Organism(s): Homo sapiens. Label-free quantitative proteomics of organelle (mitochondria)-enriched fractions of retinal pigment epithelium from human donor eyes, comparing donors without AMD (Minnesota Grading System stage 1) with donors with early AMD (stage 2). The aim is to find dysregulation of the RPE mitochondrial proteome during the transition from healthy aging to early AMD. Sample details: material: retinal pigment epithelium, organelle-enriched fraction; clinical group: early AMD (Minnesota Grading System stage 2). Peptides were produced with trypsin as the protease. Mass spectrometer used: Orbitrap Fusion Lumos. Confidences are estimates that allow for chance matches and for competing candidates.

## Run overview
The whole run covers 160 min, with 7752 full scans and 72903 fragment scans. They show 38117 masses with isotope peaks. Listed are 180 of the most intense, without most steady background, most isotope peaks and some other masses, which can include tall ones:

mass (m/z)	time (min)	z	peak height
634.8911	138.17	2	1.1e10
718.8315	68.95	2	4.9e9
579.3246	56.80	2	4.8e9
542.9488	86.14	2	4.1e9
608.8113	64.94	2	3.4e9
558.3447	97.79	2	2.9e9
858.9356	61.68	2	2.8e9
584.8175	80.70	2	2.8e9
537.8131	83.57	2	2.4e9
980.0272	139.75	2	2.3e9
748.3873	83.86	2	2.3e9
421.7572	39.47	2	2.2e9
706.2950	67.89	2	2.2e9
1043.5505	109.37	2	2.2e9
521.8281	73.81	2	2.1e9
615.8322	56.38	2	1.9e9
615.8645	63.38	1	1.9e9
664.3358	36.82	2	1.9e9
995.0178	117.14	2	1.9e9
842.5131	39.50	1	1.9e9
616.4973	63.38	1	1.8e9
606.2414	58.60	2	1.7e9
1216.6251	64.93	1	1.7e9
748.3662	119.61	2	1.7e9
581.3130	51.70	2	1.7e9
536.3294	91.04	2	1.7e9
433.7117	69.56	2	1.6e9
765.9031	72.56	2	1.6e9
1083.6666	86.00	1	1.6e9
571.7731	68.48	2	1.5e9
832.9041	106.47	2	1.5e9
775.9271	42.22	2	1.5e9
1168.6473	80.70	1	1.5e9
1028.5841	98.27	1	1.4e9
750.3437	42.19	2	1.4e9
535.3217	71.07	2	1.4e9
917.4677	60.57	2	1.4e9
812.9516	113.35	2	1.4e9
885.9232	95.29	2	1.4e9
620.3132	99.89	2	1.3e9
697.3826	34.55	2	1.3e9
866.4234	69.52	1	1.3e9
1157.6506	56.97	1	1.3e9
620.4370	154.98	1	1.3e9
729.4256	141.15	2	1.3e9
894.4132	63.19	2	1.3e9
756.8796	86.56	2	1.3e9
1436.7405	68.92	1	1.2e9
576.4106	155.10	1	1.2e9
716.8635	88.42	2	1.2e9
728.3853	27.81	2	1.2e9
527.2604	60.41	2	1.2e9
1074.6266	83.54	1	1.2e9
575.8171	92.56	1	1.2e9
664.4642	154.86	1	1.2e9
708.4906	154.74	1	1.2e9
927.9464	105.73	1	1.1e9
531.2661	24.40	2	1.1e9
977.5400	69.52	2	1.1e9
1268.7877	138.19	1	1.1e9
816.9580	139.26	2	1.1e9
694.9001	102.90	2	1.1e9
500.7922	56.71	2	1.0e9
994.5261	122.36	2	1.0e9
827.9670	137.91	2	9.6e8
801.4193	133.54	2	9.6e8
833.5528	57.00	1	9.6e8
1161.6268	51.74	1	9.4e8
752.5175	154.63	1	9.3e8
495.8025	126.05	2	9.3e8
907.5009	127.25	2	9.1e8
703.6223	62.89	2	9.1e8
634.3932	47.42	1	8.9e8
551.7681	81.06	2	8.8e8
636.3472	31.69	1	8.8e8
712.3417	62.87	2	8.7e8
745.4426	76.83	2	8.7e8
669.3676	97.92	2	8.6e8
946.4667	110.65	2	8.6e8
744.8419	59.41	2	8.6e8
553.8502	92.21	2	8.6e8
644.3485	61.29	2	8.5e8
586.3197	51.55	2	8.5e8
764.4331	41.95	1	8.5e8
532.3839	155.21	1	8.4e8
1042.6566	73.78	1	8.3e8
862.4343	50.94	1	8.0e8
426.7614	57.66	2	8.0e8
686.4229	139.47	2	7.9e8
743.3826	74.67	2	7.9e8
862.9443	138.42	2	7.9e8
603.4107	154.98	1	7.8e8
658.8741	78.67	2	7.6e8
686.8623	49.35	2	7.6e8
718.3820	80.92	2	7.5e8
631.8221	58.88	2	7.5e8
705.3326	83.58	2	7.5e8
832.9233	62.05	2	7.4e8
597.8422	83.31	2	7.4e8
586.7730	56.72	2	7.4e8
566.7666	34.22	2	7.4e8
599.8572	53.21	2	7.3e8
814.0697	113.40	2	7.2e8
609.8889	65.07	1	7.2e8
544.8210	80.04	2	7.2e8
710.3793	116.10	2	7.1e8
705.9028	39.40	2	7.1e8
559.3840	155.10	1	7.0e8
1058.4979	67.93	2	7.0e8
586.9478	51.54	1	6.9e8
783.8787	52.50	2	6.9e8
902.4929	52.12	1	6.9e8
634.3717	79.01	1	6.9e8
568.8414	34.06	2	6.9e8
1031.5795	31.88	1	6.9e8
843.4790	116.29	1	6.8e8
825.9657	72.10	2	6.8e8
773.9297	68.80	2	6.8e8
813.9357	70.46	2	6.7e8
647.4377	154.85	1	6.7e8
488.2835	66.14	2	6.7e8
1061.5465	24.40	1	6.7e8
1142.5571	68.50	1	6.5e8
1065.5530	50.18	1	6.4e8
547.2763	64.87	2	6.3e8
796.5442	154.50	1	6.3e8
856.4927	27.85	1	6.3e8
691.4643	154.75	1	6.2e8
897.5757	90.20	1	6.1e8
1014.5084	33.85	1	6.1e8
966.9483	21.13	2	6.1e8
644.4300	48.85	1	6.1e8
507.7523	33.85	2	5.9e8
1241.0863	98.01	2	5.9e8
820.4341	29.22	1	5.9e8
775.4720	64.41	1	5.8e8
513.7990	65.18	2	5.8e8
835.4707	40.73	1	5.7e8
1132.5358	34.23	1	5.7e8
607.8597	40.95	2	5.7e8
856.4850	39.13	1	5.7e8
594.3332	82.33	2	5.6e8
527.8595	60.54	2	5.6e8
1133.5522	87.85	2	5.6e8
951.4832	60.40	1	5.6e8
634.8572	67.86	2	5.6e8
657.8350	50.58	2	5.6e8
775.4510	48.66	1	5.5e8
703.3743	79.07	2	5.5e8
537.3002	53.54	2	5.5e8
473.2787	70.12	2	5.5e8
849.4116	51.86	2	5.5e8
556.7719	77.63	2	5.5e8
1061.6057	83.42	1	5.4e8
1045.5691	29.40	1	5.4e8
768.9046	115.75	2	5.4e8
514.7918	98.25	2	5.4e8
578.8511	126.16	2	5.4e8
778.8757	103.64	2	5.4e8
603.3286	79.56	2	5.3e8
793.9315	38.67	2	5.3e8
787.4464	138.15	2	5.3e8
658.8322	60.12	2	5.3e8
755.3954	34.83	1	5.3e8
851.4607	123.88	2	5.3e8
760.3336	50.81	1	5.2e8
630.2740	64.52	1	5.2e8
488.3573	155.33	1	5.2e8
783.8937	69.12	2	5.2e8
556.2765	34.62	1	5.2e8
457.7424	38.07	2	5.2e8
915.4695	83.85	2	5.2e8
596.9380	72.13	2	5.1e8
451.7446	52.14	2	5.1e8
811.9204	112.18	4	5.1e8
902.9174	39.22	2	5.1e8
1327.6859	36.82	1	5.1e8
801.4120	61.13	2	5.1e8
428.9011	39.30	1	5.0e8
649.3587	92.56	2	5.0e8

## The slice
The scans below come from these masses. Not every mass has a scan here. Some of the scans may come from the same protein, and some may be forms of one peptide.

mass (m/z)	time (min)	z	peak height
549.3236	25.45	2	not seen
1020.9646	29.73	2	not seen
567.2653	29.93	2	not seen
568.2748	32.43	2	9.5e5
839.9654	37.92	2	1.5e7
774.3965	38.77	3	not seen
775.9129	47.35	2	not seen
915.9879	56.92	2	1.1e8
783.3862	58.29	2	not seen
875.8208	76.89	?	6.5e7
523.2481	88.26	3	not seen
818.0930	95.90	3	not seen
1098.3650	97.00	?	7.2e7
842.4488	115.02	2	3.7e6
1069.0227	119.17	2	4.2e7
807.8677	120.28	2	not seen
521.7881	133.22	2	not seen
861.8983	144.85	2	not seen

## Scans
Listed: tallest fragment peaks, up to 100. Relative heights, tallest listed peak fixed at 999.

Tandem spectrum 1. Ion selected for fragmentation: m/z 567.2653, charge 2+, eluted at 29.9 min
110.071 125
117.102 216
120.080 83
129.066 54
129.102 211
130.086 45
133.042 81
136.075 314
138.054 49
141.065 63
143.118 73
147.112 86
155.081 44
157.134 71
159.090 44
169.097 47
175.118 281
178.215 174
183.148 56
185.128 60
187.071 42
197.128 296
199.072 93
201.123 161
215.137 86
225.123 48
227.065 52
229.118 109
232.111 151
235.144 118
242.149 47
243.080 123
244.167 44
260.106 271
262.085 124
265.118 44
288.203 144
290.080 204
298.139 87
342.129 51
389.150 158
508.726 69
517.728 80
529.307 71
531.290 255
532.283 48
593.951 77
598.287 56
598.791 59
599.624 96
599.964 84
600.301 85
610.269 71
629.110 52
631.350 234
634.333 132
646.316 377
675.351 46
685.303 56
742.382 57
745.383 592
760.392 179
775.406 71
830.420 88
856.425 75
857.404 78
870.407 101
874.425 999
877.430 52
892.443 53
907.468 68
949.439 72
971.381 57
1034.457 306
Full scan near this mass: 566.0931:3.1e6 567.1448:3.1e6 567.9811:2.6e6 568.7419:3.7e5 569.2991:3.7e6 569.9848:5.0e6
Explained peaks: 175.118 y1 +R; 288.203 y2 +L; 531.290 y4 +NE; 646.316 y5 +D; 745.383 y6 +V; 874.425 y7 +E; 1034.457 y8 +C[Carbamidomethyl]; 517.728 y8(2+); 260.106 b2 +VC[Carbamidomethyl]; 389.150 b3 +E; 857.404 y7-NH3; 508.726 y8-H2O(2+); 232.111 a2; 201.123 internal-EV-CO; 229.118 internal-EV; 262.085 internal-C[Carbamidomethyl]E-CO; 290.080 internal-C[Carbamidomethyl]E; 133.042 imm(C(cam))
Putative peptide: VC[Carbamidomethyl]EVDNELR (high)
From: Deoxynucleoside triphosphate triphosphohydrolase SAMHD1 (SAMHD1, Q9Y3Z3)

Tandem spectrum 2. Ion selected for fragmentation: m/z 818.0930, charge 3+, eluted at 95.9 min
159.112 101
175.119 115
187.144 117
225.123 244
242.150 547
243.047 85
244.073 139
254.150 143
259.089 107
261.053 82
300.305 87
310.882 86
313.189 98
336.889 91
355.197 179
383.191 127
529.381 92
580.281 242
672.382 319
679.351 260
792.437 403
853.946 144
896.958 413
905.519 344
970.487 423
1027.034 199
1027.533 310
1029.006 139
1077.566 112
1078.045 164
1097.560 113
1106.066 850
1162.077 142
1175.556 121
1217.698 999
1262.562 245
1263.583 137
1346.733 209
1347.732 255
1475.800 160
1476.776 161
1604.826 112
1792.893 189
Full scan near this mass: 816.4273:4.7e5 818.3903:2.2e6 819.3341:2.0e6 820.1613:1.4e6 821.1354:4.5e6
Explained peaks: 175.119 y1 +R; 580.281 y4 +QNY; 679.351 y5 +V; 792.437 y6 +L; 905.519 y7 +L; 1217.698 y10 +PSK; 1346.733 y11 +E; 1475.800 y12 +E; 1604.826 y13 +E; 1792.893 y15 +ST; 896.958 y15(2+); 970.487 y16(2+) +F; 1027.034 y17(2+) +L; 1077.566 y18(2+) +T; 1106.066 y19(2+) +G; 242.150 b2 +LQ; 1097.560 y19-NH3(2+); 225.123 b2-NH3; 383.191 b4-NH3; 313.189 internal-PSK; 1027.533 y17(2+) M+1; 1347.732 y11 M+1
Putative peptide: LQGTLFSTEEEPSKLLVQNYR (high)
From: Carbonic anhydrase 14 (CA14, Q9ULX7)

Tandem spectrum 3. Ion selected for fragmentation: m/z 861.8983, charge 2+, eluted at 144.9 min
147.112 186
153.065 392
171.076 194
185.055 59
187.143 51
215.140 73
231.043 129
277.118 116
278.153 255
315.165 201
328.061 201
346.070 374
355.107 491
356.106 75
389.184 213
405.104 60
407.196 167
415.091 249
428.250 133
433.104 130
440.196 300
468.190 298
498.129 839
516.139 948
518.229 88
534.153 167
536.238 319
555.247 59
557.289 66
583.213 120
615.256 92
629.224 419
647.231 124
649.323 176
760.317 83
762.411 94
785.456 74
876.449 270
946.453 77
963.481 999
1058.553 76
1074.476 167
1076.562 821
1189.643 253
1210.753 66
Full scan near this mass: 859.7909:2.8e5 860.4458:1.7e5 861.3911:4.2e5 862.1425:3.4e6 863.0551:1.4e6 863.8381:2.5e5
Explained peaks: 147.112 y1 +K; 278.153 y2 +M; 407.196 y3 +E; 536.238 y4 +E; 649.323 y5 +L; 762.411 y6 +L; 876.449 y7 +N; 963.481 y8 +S; 1076.562 y9 +L; 1189.643 y10 +L; 231.043 b2 +C[Pyro-carbamidomethyl]S; 346.070 b3 +D; 433.104 b4 +S; 534.153 b5 +T; 647.231 b6 +L; 760.317 b7 +L; 1074.476 b10 +SNL; 389.184 y3-H2O; 518.229 y4-H2O; 946.453 y8-NH3; 1058.553 y9-H2O; 328.061 b3-H2O; 415.091 b4-H2O; 516.139 b5-H2O; 629.224 b6-H2O; 405.104 a4; 187.143 internal-TL-CO; 215.140 internal-TL; 315.165 internal-LSN; 428.250 internal-LLSN
Putative peptide: C[Pyro-carbamidomethyl]SDSTLLSNLLEEMK (medium)
From: AP-3 complex subunit delta-1 (AP3D1, O14617), if the peptide is right

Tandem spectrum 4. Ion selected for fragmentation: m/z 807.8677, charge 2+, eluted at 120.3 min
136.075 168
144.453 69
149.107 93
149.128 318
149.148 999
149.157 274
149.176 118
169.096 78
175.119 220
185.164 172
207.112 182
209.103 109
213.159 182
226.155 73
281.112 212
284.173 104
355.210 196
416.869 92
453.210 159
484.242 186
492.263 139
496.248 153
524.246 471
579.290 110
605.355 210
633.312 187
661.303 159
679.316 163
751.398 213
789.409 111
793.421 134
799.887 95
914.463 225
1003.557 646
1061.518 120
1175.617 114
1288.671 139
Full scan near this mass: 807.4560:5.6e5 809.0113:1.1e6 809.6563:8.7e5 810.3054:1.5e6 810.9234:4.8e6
Explained peaks: 281.112 y2 +FD; 169.096 b2 +AP; 751.398 b8; 914.463 b9 +Y; 1061.518 b10 +F; 136.075 imm(Y)
Putative peptide: APVPTGEVYFADSFD (fairly high)
From: Calnexin (CANX, P27824)

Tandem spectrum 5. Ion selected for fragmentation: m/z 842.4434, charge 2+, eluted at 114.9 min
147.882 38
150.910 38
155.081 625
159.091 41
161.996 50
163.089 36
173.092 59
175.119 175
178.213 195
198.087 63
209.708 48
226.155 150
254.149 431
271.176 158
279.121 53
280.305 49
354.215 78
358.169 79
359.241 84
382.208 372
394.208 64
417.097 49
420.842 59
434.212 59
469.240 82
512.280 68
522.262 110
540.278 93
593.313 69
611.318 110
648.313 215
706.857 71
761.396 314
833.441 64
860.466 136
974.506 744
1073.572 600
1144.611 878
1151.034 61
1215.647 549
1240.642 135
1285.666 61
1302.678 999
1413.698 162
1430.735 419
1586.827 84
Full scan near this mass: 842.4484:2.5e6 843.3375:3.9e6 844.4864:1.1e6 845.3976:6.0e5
Explained peaks: 175.119 y1 +R; 359.241 y3 +LA; 648.313 y5 +C[Carbamidomethyl]E; 761.396 y6 +I; 860.466 y7 +V; 974.506 y8 +N; 1073.572 y9 +V; 1144.611 y10 +A; 1215.647 y11 +A; 1302.678 y12 +S; 1430.735 y13 +Q; 1586.827 y15 +GV; 155.081 b2 +PG; 254.149 b3 +V; 382.208 b4 +Q; 469.240 b5 +S; 540.278 b6 +A; 611.318 b7 +A; 1285.666 y12-NH3; 1413.698 y13-NH3; 522.262 b6-H2O; 226.155 a3; 354.215 a4; 512.280 a6; 833.441 p-H2O(2+); 358.169 internal-QSAA
Putative peptide: PGVQSAAVNVIC[Carbamidomethyl]ELAR (high)
From: AP-3 complex subunit delta-1 (AP3D1, O14617)

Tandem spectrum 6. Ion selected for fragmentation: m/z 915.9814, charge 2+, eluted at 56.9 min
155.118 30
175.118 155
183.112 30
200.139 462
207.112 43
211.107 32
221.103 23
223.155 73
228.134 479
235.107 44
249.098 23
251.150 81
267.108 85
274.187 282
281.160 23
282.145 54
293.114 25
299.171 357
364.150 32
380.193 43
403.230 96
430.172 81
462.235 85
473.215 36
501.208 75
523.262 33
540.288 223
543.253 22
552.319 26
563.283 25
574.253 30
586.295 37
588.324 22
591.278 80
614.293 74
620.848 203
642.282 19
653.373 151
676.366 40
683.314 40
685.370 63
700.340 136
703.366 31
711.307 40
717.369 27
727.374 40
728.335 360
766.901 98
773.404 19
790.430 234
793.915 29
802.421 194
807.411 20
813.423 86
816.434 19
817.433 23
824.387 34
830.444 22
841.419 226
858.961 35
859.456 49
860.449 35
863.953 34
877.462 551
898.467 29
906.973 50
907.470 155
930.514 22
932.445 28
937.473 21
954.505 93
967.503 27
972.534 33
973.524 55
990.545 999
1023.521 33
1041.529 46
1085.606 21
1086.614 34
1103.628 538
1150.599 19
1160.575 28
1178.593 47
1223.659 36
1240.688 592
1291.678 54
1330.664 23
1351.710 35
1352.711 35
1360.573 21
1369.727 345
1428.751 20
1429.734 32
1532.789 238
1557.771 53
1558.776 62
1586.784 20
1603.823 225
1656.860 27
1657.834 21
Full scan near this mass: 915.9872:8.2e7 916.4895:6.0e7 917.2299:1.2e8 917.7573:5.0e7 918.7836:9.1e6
Explained peaks: 175.118 y1 +R; 274.187 y2 +V; 403.230 y3 +E; 540.288 y4 +H; 653.373 y5 +L; 790.430 y6 +H; 877.462 y7 +S; 990.545 y8 +L; 1103.628 y9 +I; 552.319 y9(2+); 1240.688 y10 +H; 620.848 y10(2+); 1369.727 y11 +E; 685.370 y11(2+); 1532.789 y12 +Y; 766.901 y12(2+); 1603.823 y13 +A; 802.421 y13(2+); 858.961 y14(2+) +I; 228.134 b2 +NI; 299.171 b3 +A; 462.235 b4 +Y; 591.278 b5 +E; 728.335 b6 +H; 841.419 b7 +I; 954.505 b8 +L; 1041.529 b9 +S; 1178.593 b10 +H; 1291.678 b11 +L; 1557.771 b13 +HE; 1656.860 b14 +V; 523.262 y4-NH3; 773.404 y6-NH3; 859.456 y7-H2O; 972.534 y8-H2O; 973.524 y8-NH3; 1086.614 y9-NH3; 1223.659 y10-NH3; 1351.710 y11-H2O; 1352.711 y11-NH3; 676.366 y11-H2O(2+); 211.107 b2-NH3; 281.160 b3-H2O; 282.145 b3-NH3; 574.253 b5-NH3; 711.307 b6-NH3; 824.387 b7-NH3; 937.473 b8-NH3; 1023.521 b9-H2O; 1160.575 b10-H2O; 200.139 a2; 563.283 a5; 700.340 a6; 813.423 a7; 1150.599 a10; 906.973 p-H2O(2+); 907.470 p-NH3(2+); 207.112 internal-AY-CO; 223.155 internal-HI-CO; 235.107 internal-AY; 249.098 internal-EH-H2O; 251.150 internal-HI; 267.108 internal-EH; 293.114 internal-YE; 364.150 internal-AYE; 380.193 internal-EHI; 430.172 internal-YEH; 501.208 internal-AYEH; 543.253 internal-YEHI; 1558.776 b13 M+1
Putative peptide: NIAYEHILSHLHEVR (high)
From: Carbonic anhydrase 14 (CA14, Q9ULX7)

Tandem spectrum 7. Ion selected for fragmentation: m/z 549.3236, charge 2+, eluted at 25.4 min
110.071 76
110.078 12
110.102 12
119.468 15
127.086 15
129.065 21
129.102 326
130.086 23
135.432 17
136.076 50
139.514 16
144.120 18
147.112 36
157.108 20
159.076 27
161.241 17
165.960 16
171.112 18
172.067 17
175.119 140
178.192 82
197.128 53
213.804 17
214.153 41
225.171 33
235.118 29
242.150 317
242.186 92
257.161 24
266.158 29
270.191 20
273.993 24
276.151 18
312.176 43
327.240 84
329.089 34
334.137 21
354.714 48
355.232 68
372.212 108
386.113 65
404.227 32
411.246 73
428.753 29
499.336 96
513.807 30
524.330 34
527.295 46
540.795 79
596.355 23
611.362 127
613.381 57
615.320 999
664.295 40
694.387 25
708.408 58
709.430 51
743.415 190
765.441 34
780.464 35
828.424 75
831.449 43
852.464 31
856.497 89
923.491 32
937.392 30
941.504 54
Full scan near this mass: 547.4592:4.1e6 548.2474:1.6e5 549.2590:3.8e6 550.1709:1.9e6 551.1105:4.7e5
Explained peaks: 175.119 y1 +R; 615.320 y6; 743.415 y7 +K; 372.212 y7(2+); 856.497 y8 +L; 428.753 y8(2+); 513.807 y10(2+) +GL; 129.065 b2 +AG; 242.150 b3 +L; 355.232 b4 +L; 157.108 y1-H2O; 214.153 a3; 327.240 a4; 159.076 internal-TG; 171.112 internal-GL; 242.186 internal-LK
Putative peptide: AGLLKPQTGGR (high)
From: Vacuolar protein sorting-associated protein 33A (VPS33A, Q96AX1)

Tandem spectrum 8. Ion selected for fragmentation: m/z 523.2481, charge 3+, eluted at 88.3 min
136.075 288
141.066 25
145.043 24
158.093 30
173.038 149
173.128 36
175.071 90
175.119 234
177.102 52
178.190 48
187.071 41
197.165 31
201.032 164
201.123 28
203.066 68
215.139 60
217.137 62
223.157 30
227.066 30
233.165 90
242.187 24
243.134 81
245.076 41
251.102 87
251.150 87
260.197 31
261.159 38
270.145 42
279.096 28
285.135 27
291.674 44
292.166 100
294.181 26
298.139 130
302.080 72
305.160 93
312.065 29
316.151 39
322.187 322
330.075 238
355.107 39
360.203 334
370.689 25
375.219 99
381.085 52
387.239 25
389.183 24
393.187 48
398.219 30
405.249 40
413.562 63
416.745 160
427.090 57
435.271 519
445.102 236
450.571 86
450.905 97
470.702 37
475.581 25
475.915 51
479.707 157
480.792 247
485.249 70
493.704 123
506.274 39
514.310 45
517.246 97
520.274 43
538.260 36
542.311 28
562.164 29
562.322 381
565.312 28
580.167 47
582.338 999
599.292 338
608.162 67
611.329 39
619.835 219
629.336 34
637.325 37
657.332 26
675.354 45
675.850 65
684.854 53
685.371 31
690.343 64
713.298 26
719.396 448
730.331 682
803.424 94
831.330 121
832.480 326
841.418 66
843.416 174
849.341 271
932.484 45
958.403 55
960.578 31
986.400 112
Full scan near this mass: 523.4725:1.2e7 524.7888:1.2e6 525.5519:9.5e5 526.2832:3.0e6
Explained peaks: 175.119 y1 +R; 322.187 y2 +F; 435.271 y3 +I; 582.338 y4 +F; 291.674 y4(2+); 719.396 y5 +H; 360.203 y5(2+); 832.480 y6 +L; 416.745 y6(2+); 960.578 y7 +K; 480.792 y7(2+); 562.322 y8(2+) +Y; 619.835 y9(2+) +D; 413.562 y9(3+); 475.581 y11(3+) +GE; 201.032 b2 +C[Pyro-carbamidomethyl]G; 330.075 b3 +E; 445.102 b4 +D; 608.162 b5 +Y; 849.341 b7 +KL; 986.400 b8 +H; 493.704 b8(2+); 158.093 y1-NH3; 305.160 y2-NH3; 565.312 y4-NH3; 611.329 y9-NH3(2+); 675.354 y10-H2O(2+); 675.850 y10-NH3(2+); 312.065 b3-H2O; 427.090 b4-H2O; 831.330 b7-H2O; 173.038 a2; 302.080 a3; 580.167 a5; 958.403 a8; 517.246 p-H2O(3+); 187.071 internal-GE; 223.157 internal-LH-CO; 227.066 internal-ED-H2O; 233.165 internal-FI-CO; 242.187 internal-KL; 245.076 internal-ED; 251.102 internal-DY-CO; 251.150 internal-LH; 261.159 internal-FI; 279.096 internal-DY; 285.135 internal-HF; 292.166 internal-YK; 398.219 internal-LHF; 405.249 internal-YKL; 520.274 internal-DYKL; 542.311 internal-YKLH; 136.075 imm(Y)
Putative peptide: C[Pyro-carbamidomethyl]GEDYKLHFIFR (medium)
From: Calnexin (CANX, P27824) (or a close relative), if the peptide is right

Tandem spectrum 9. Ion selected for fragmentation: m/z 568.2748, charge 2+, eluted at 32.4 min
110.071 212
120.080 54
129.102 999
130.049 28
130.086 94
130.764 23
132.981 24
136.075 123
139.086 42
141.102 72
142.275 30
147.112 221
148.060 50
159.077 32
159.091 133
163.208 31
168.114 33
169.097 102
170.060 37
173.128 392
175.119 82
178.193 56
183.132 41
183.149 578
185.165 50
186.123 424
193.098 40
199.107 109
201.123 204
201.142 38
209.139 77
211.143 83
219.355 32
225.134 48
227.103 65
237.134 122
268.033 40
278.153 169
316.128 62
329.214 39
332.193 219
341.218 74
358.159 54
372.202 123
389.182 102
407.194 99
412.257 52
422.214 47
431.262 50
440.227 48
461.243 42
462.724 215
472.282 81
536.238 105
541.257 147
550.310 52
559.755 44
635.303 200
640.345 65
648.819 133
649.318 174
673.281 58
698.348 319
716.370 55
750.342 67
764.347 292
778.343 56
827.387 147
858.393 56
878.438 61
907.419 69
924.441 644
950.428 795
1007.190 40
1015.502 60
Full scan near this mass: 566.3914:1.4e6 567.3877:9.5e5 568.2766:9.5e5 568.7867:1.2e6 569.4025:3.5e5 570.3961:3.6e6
Explained peaks: 147.112 y1 +K; 278.153 y2 +M; 407.194 y3 +E; 536.238 y4 +E; 635.303 y5 +V; 764.347 y6 +E; 950.428 y7 +W; 186.123 b2 +GK; 372.202 b3 +W; 858.393 b7; 129.102 y1-H2O; 130.086 y1-NH3; 389.182 y3-H2O; 168.114 b2-H2O; 169.097 b2-NH3; 358.159 internal-EVE; 159.091 imm(W)
Putative peptide: GKWEVEEMK (high)
From: Calnexin (CANX, P27824)

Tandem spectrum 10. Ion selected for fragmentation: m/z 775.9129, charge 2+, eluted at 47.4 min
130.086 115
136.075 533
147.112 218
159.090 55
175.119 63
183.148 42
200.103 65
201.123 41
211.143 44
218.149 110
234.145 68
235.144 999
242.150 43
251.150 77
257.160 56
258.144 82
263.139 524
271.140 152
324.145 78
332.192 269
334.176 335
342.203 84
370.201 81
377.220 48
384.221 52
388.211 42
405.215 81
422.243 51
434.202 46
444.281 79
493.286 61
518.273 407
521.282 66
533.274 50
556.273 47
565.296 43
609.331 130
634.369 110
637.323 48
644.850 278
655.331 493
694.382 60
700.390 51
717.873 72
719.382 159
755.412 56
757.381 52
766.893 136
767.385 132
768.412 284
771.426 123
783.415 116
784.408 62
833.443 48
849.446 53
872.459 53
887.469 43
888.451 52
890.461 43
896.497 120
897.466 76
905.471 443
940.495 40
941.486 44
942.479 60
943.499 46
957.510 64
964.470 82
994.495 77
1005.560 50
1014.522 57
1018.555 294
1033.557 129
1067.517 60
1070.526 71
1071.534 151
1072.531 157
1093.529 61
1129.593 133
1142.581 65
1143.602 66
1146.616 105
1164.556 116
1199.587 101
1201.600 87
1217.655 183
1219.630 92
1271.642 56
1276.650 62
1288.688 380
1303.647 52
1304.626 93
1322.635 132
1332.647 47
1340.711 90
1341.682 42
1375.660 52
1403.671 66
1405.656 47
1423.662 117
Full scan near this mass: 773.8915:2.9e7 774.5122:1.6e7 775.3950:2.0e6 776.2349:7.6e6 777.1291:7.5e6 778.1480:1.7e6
Explained peaks: 147.112 y1 +K; 332.192 y3 +GQ; 518.273 y4 +W; 655.331 y5 +H; 768.412 y6 +L; 905.471 y7 +H; 1018.555 y8 +L; 1146.616 y9 +Q; 1217.655 y10 +A; 609.331 y10(2+); 1288.688 y11 +A; 644.850 y11(2+); 694.382 y12(2+) +V; 263.139 b2 +YV; 334.176 b3 +A; 405.215 b4 +A; 533.274 b5 +Q; 783.415 b7 +LH; 896.497 b8 +L; 1033.557 b9 +H; 1219.630 b10 +W; 1276.650 b11 +G; 130.086 y1-NH3; 257.160 y2-H2O; 258.144 y2-NH3; 888.451 y7-NH3; 1129.593 y9-NH3; 565.296 y9-NH3(2+); 235.144 a2; 377.220 a4; 1005.560 a9; 200.103 internal-AQ; 242.150 internal-QL; 251.150 internal-LH; 271.140 internal-AAQ; 324.145 internal-HW; 384.221 internal-AAQL; 388.211 internal-HLH; 136.075 imm(Y); 159.090 imm(W)
Putative peptide: YVAAQLHLHWGQK (high)
From: Carbonic anhydrase 14 (CA14, Q9ULX7)

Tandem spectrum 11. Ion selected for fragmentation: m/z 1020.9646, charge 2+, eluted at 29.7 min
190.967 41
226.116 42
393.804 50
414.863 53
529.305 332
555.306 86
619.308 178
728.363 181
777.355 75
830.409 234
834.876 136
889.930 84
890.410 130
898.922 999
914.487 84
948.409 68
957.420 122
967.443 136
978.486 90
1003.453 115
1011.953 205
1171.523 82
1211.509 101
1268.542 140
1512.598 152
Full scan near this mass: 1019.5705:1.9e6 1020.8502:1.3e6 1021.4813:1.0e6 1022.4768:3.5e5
Explained peaks: 529.305 y4; 830.409 y6 +WD; 1171.523 y9 +PED; 728.363 y11(2+) +RK; 898.922 y14(2+) +PED; 967.443 b8; 1211.509 b10 +ED; 1512.598 b12 +WD; 777.355 y12-NH3(2+); 890.410 y14-NH3(2+); 1011.953 p-H2O(2+)
Putative peptide: EDPEDRKPEDWDERPK (fairly high)
From: Calnexin (CANX, P27824)

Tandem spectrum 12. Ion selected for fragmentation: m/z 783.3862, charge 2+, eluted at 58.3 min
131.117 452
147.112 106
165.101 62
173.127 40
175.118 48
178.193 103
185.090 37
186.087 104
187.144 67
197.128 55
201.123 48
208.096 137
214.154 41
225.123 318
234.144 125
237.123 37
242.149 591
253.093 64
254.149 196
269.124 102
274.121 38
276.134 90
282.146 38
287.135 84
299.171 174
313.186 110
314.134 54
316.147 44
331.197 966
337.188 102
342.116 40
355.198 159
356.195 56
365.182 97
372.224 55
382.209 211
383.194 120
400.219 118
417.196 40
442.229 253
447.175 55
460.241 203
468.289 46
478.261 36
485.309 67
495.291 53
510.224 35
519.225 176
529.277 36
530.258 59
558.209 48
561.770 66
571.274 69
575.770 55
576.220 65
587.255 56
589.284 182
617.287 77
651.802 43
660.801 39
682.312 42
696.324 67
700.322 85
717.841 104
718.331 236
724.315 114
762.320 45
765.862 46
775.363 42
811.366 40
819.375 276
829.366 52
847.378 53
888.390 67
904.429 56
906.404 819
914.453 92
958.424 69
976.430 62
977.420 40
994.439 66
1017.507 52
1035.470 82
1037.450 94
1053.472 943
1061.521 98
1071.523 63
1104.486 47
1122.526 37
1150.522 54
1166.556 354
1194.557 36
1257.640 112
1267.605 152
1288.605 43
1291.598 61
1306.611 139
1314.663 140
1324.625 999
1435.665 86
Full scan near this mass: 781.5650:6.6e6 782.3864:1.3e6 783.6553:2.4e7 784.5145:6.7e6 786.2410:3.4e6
Compared with scan 2, this peptide measures about 886.50 Da lighter. Recurring here: scan 2's b2. Shifted by that mass: that scan's y10 to 331.197 (y3 here), y11 to 460.241 (y4 here), y13 to 718.331 (y6 here), y15 to 906.404 (y8 here).
Explained peaks: 147.112 y1 +K; 234.144 y2 +S; 331.197 y3 +P; 460.241 y4 +E; 589.284 y5 +E; 718.331 y6 +E; 819.375 y7 +T; 906.404 y8 +S; 1053.472 y9 +F; 1166.556 y10 +L; 1267.605 y11 +T; 1324.625 y12 +G; 242.149 b2 +LQ; 299.171 b3 +G; 400.219 b4 +T; 313.186 y3-H2O; 442.229 y4-H2O; 571.274 y5-H2O; 888.390 y8-H2O; 1035.470 y9-H2O; 1306.611 y12-H2O; 1435.665 y13-NH3; 717.841 y13-H2O(2+); 225.123 b2-NH3; 282.146 b3-NH3; 382.209 b4-H2O; 383.194 b4-NH3; 495.291 b5-H2O; 214.154 a2; 372.224 a4; 185.090 internal-PS; 186.087 internal-QG; 269.124 internal-QGT-H2O; 287.135 internal-QGT; 314.134 internal-EPS; 447.175 internal-STEE
Putative peptide: LQGTLFSTEEEPSK (high)
From: Carbonic anhydrase 14 (CA14, Q9ULX7)

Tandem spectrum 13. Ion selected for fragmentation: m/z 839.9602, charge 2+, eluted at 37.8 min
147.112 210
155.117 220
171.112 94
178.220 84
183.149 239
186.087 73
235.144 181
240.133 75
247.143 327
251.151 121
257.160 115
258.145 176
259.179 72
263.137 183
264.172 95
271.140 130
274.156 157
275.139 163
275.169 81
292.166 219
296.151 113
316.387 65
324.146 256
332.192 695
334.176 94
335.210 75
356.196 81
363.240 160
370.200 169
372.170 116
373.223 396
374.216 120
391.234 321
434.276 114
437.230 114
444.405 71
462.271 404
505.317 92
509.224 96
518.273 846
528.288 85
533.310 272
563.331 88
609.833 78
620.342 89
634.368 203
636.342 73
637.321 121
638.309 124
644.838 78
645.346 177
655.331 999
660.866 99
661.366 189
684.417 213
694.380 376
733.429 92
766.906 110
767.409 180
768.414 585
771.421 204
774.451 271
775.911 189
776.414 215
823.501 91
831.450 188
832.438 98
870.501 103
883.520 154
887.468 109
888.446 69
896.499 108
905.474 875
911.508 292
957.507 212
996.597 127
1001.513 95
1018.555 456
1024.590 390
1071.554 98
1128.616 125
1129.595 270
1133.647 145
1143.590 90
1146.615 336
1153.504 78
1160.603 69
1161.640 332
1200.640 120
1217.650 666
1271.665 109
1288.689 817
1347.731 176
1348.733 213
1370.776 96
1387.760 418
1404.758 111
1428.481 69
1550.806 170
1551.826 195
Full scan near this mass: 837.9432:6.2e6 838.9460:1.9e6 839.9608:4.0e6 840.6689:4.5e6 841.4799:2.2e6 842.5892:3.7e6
Compared with scan 10, the neutral mass is about 128.09 Da heavier. The peaks in common include that scan's y5, y6, y7, y8, y9, y10, y11 and y12(2+). Moved by the same mass: scan 10's b2 to 391.234 (b3 here), b3 to 462.271 (b4 here), b4 to 533.310 (b5 here), b5 to 661.366 (b6 here), b7 to 911.508 (b8 here).
Explained peaks: 147.112 y1 +K; 275.169 y2 +Q; 332.192 y3 +G; 518.273 y4 +W; 655.331 y5 +H; 768.414 y6 +L; 905.474 y7 +H; 1018.555 y8 +L; 1146.615 y9 +Q; 1217.650 y10 +A; 1288.689 y11 +A; 1387.760 y12 +V; 694.380 y12(2+); 1550.806 y13 +Y; 775.911 y13(2+); 292.166 b2 +KY; 391.234 b3 +V; 462.271 b4 +A; 533.310 b5 +A; 661.366 b6 +Q; 774.451 b7 +L; 911.508 b8 +H; 1024.590 b9 +L; 1161.640 b10 +H; 1347.731 b11 +W; 1404.758 b12 +G; 766.906 b13(2+) +Q; 257.160 y2-H2O; 258.145 y2-NH3; 638.309 y5-NH3; 888.446 y7-NH3; 1129.595 y9-NH3; 1200.640 y10-NH3; 1271.665 y11-NH3; 636.342 y11-NH3(2+); 767.409 y13-NH3(2+); 274.156 b2-H2O; 275.139 b2-NH3; 373.223 b3-H2O; 264.172 a2; 363.240 a3; 434.276 a4; 883.520 a8; 996.597 a9; 831.450 p-NH3(2+); 171.112 internal-VA; 186.087 internal-GQ; 235.144 internal-YV-CO; 251.151 internal-LH; 263.137 internal-YV; 271.140 internal-AAQ; 296.151 internal-HW-CO; 324.146 internal-HW; 334.176 internal-YVA; 437.230 internal-LHW; 509.224 internal-HWGQ; 776.414 y13(2+) M+1; 1348.733 b11 M+1
Putative peptide: KYVAAQLHLHWGQK (high)
From: Carbonic anhydrase 14 (CA14, Q9ULX7)

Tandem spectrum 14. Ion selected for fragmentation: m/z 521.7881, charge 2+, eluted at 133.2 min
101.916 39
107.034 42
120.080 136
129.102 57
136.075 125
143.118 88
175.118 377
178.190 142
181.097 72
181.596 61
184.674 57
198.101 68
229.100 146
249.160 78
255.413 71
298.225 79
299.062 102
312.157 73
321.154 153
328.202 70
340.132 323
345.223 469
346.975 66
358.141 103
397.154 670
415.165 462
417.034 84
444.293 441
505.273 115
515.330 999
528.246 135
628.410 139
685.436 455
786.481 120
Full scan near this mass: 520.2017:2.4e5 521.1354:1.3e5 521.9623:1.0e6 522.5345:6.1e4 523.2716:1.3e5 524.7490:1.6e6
Explained peaks: 175.118 y1 +R; 345.223 y3 +GL; 444.293 y4 +V; 515.330 y5 +A; 628.410 y6 +L; 685.436 y7 +G; 786.481 y8 +T; 358.141 b3 +C[Pyro-carbamidomethyl]LT; 415.165 b4 +G; 528.246 b5 +L; 328.202 y3-NH3; 340.132 b3-H2O; 397.154 b4-H2O; 229.100 a2
Putative peptide: C[Pyro-carbamidomethyl]LTGLAVGLR (medium)
From: Cytoskeleton-associated protein 5 (CKAP5, Q14008), if the peptide is right

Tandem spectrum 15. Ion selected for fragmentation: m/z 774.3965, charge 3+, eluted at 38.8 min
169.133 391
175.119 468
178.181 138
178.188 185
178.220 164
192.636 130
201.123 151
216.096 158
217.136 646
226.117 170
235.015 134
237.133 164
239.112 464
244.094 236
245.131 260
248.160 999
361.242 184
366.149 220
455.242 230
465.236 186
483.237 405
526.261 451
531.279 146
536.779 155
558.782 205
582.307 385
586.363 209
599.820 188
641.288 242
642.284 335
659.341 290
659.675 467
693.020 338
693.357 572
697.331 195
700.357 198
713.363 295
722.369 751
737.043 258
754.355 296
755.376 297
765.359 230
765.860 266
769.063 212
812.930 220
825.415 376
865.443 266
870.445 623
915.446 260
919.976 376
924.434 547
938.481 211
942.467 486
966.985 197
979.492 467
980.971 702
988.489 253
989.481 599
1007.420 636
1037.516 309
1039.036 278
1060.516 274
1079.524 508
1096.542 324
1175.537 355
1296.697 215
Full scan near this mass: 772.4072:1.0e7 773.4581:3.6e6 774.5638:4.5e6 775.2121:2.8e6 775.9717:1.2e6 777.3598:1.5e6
Explained peaks: 248.160 y2 +TK; 361.242 y3 +L; 713.363 y12(2+); 812.930 y14(2+) +KA; 870.445 y15(2+) +D; 919.976 y16(2+) +V; 659.341 y17(3+) +H; 1039.036 y18(2+) +T; 693.020 y18(3+); 245.131 b2 +LM; 483.237 b4 +TH; 582.307 b5 +V; 697.331 b6 +D; 924.434 b16(2+); 980.971 b17(2+) +L; 1037.516 b18(2+) +L; 979.492 y17-H2O(2+); 1079.524 b19-NH3(2+); 217.136 a2; 455.242 a4; 237.133 internal-HV; 239.112 internal-TH; 659.675 y17(3+) M+1; 693.357 y18(3+) M+1
Putative peptide: LMTHVDKAEGTTYRDELLTK (high)
From: AP-3 complex subunit delta-1 (AP3D1, O14617)

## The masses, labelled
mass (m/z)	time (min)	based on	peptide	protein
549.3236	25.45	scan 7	AGLLKPQTGGR	VPS33A
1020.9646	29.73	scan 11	EDPEDRKPEDWDERPK	CANX
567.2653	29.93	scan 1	VC[Carbamidomethyl]EVDNELR	SAMHD1
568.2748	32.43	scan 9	GKWEVEEMK	CANX
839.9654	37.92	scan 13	KYVAAQLHLHWGQK	CA14
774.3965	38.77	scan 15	LMTHVDKAEGTTYRDELLTK	AP3D1
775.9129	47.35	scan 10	YVAAQLHLHWGQK	CA14
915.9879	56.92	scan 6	NIAYEHILSHLHEVR	CA14
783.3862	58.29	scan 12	LQGTLFSTEEEPSK	CA14
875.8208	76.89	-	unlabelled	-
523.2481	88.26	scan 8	C[Pyro-carbamidomethyl]GEDYKLHFIFR (uncertain)	CANX (or a close relative), if the peptide is right
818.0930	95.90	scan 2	LQGTLFSTEEEPSKLLVQNYR	CA14
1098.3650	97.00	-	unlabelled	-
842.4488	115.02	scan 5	PGVQSAAVNVIC[Carbamidomethyl]ELAR	AP3D1
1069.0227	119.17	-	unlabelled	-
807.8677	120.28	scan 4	APVPTGEVYFADSFD	CANX
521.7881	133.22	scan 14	C[Pyro-carbamidomethyl]LTGLAVGLR (uncertain)	CKAP5, if the peptide is right
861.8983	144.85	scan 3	C[Pyro-carbamidomethyl]SDSTLLSNLLEEMK (uncertain)	AP3D1, if the peptide is right

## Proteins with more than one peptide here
- Scans 2, 6, 10, 12 and 13: 5 peptides of Carbonic anhydrase 14 (CA14, Q9ULX7). These scans cover residues 102-115, 171-185 and 244-264 of its 337 residues.
- Scans 4, 9 and 11: 3 peptides of Calnexin (CANX, P27824). These scans cover residues 62-76, 102-110 and 277-292 of its 592 residues. Scan 8 may belong here too.
- Scans 5 and 15: 2 peptides of AP-3 complex subunit delta-1 (AP3D1, O14617). These scans cover residues 197-212 and 380-399 of its 1153 residues. Scan 3 may belong here too.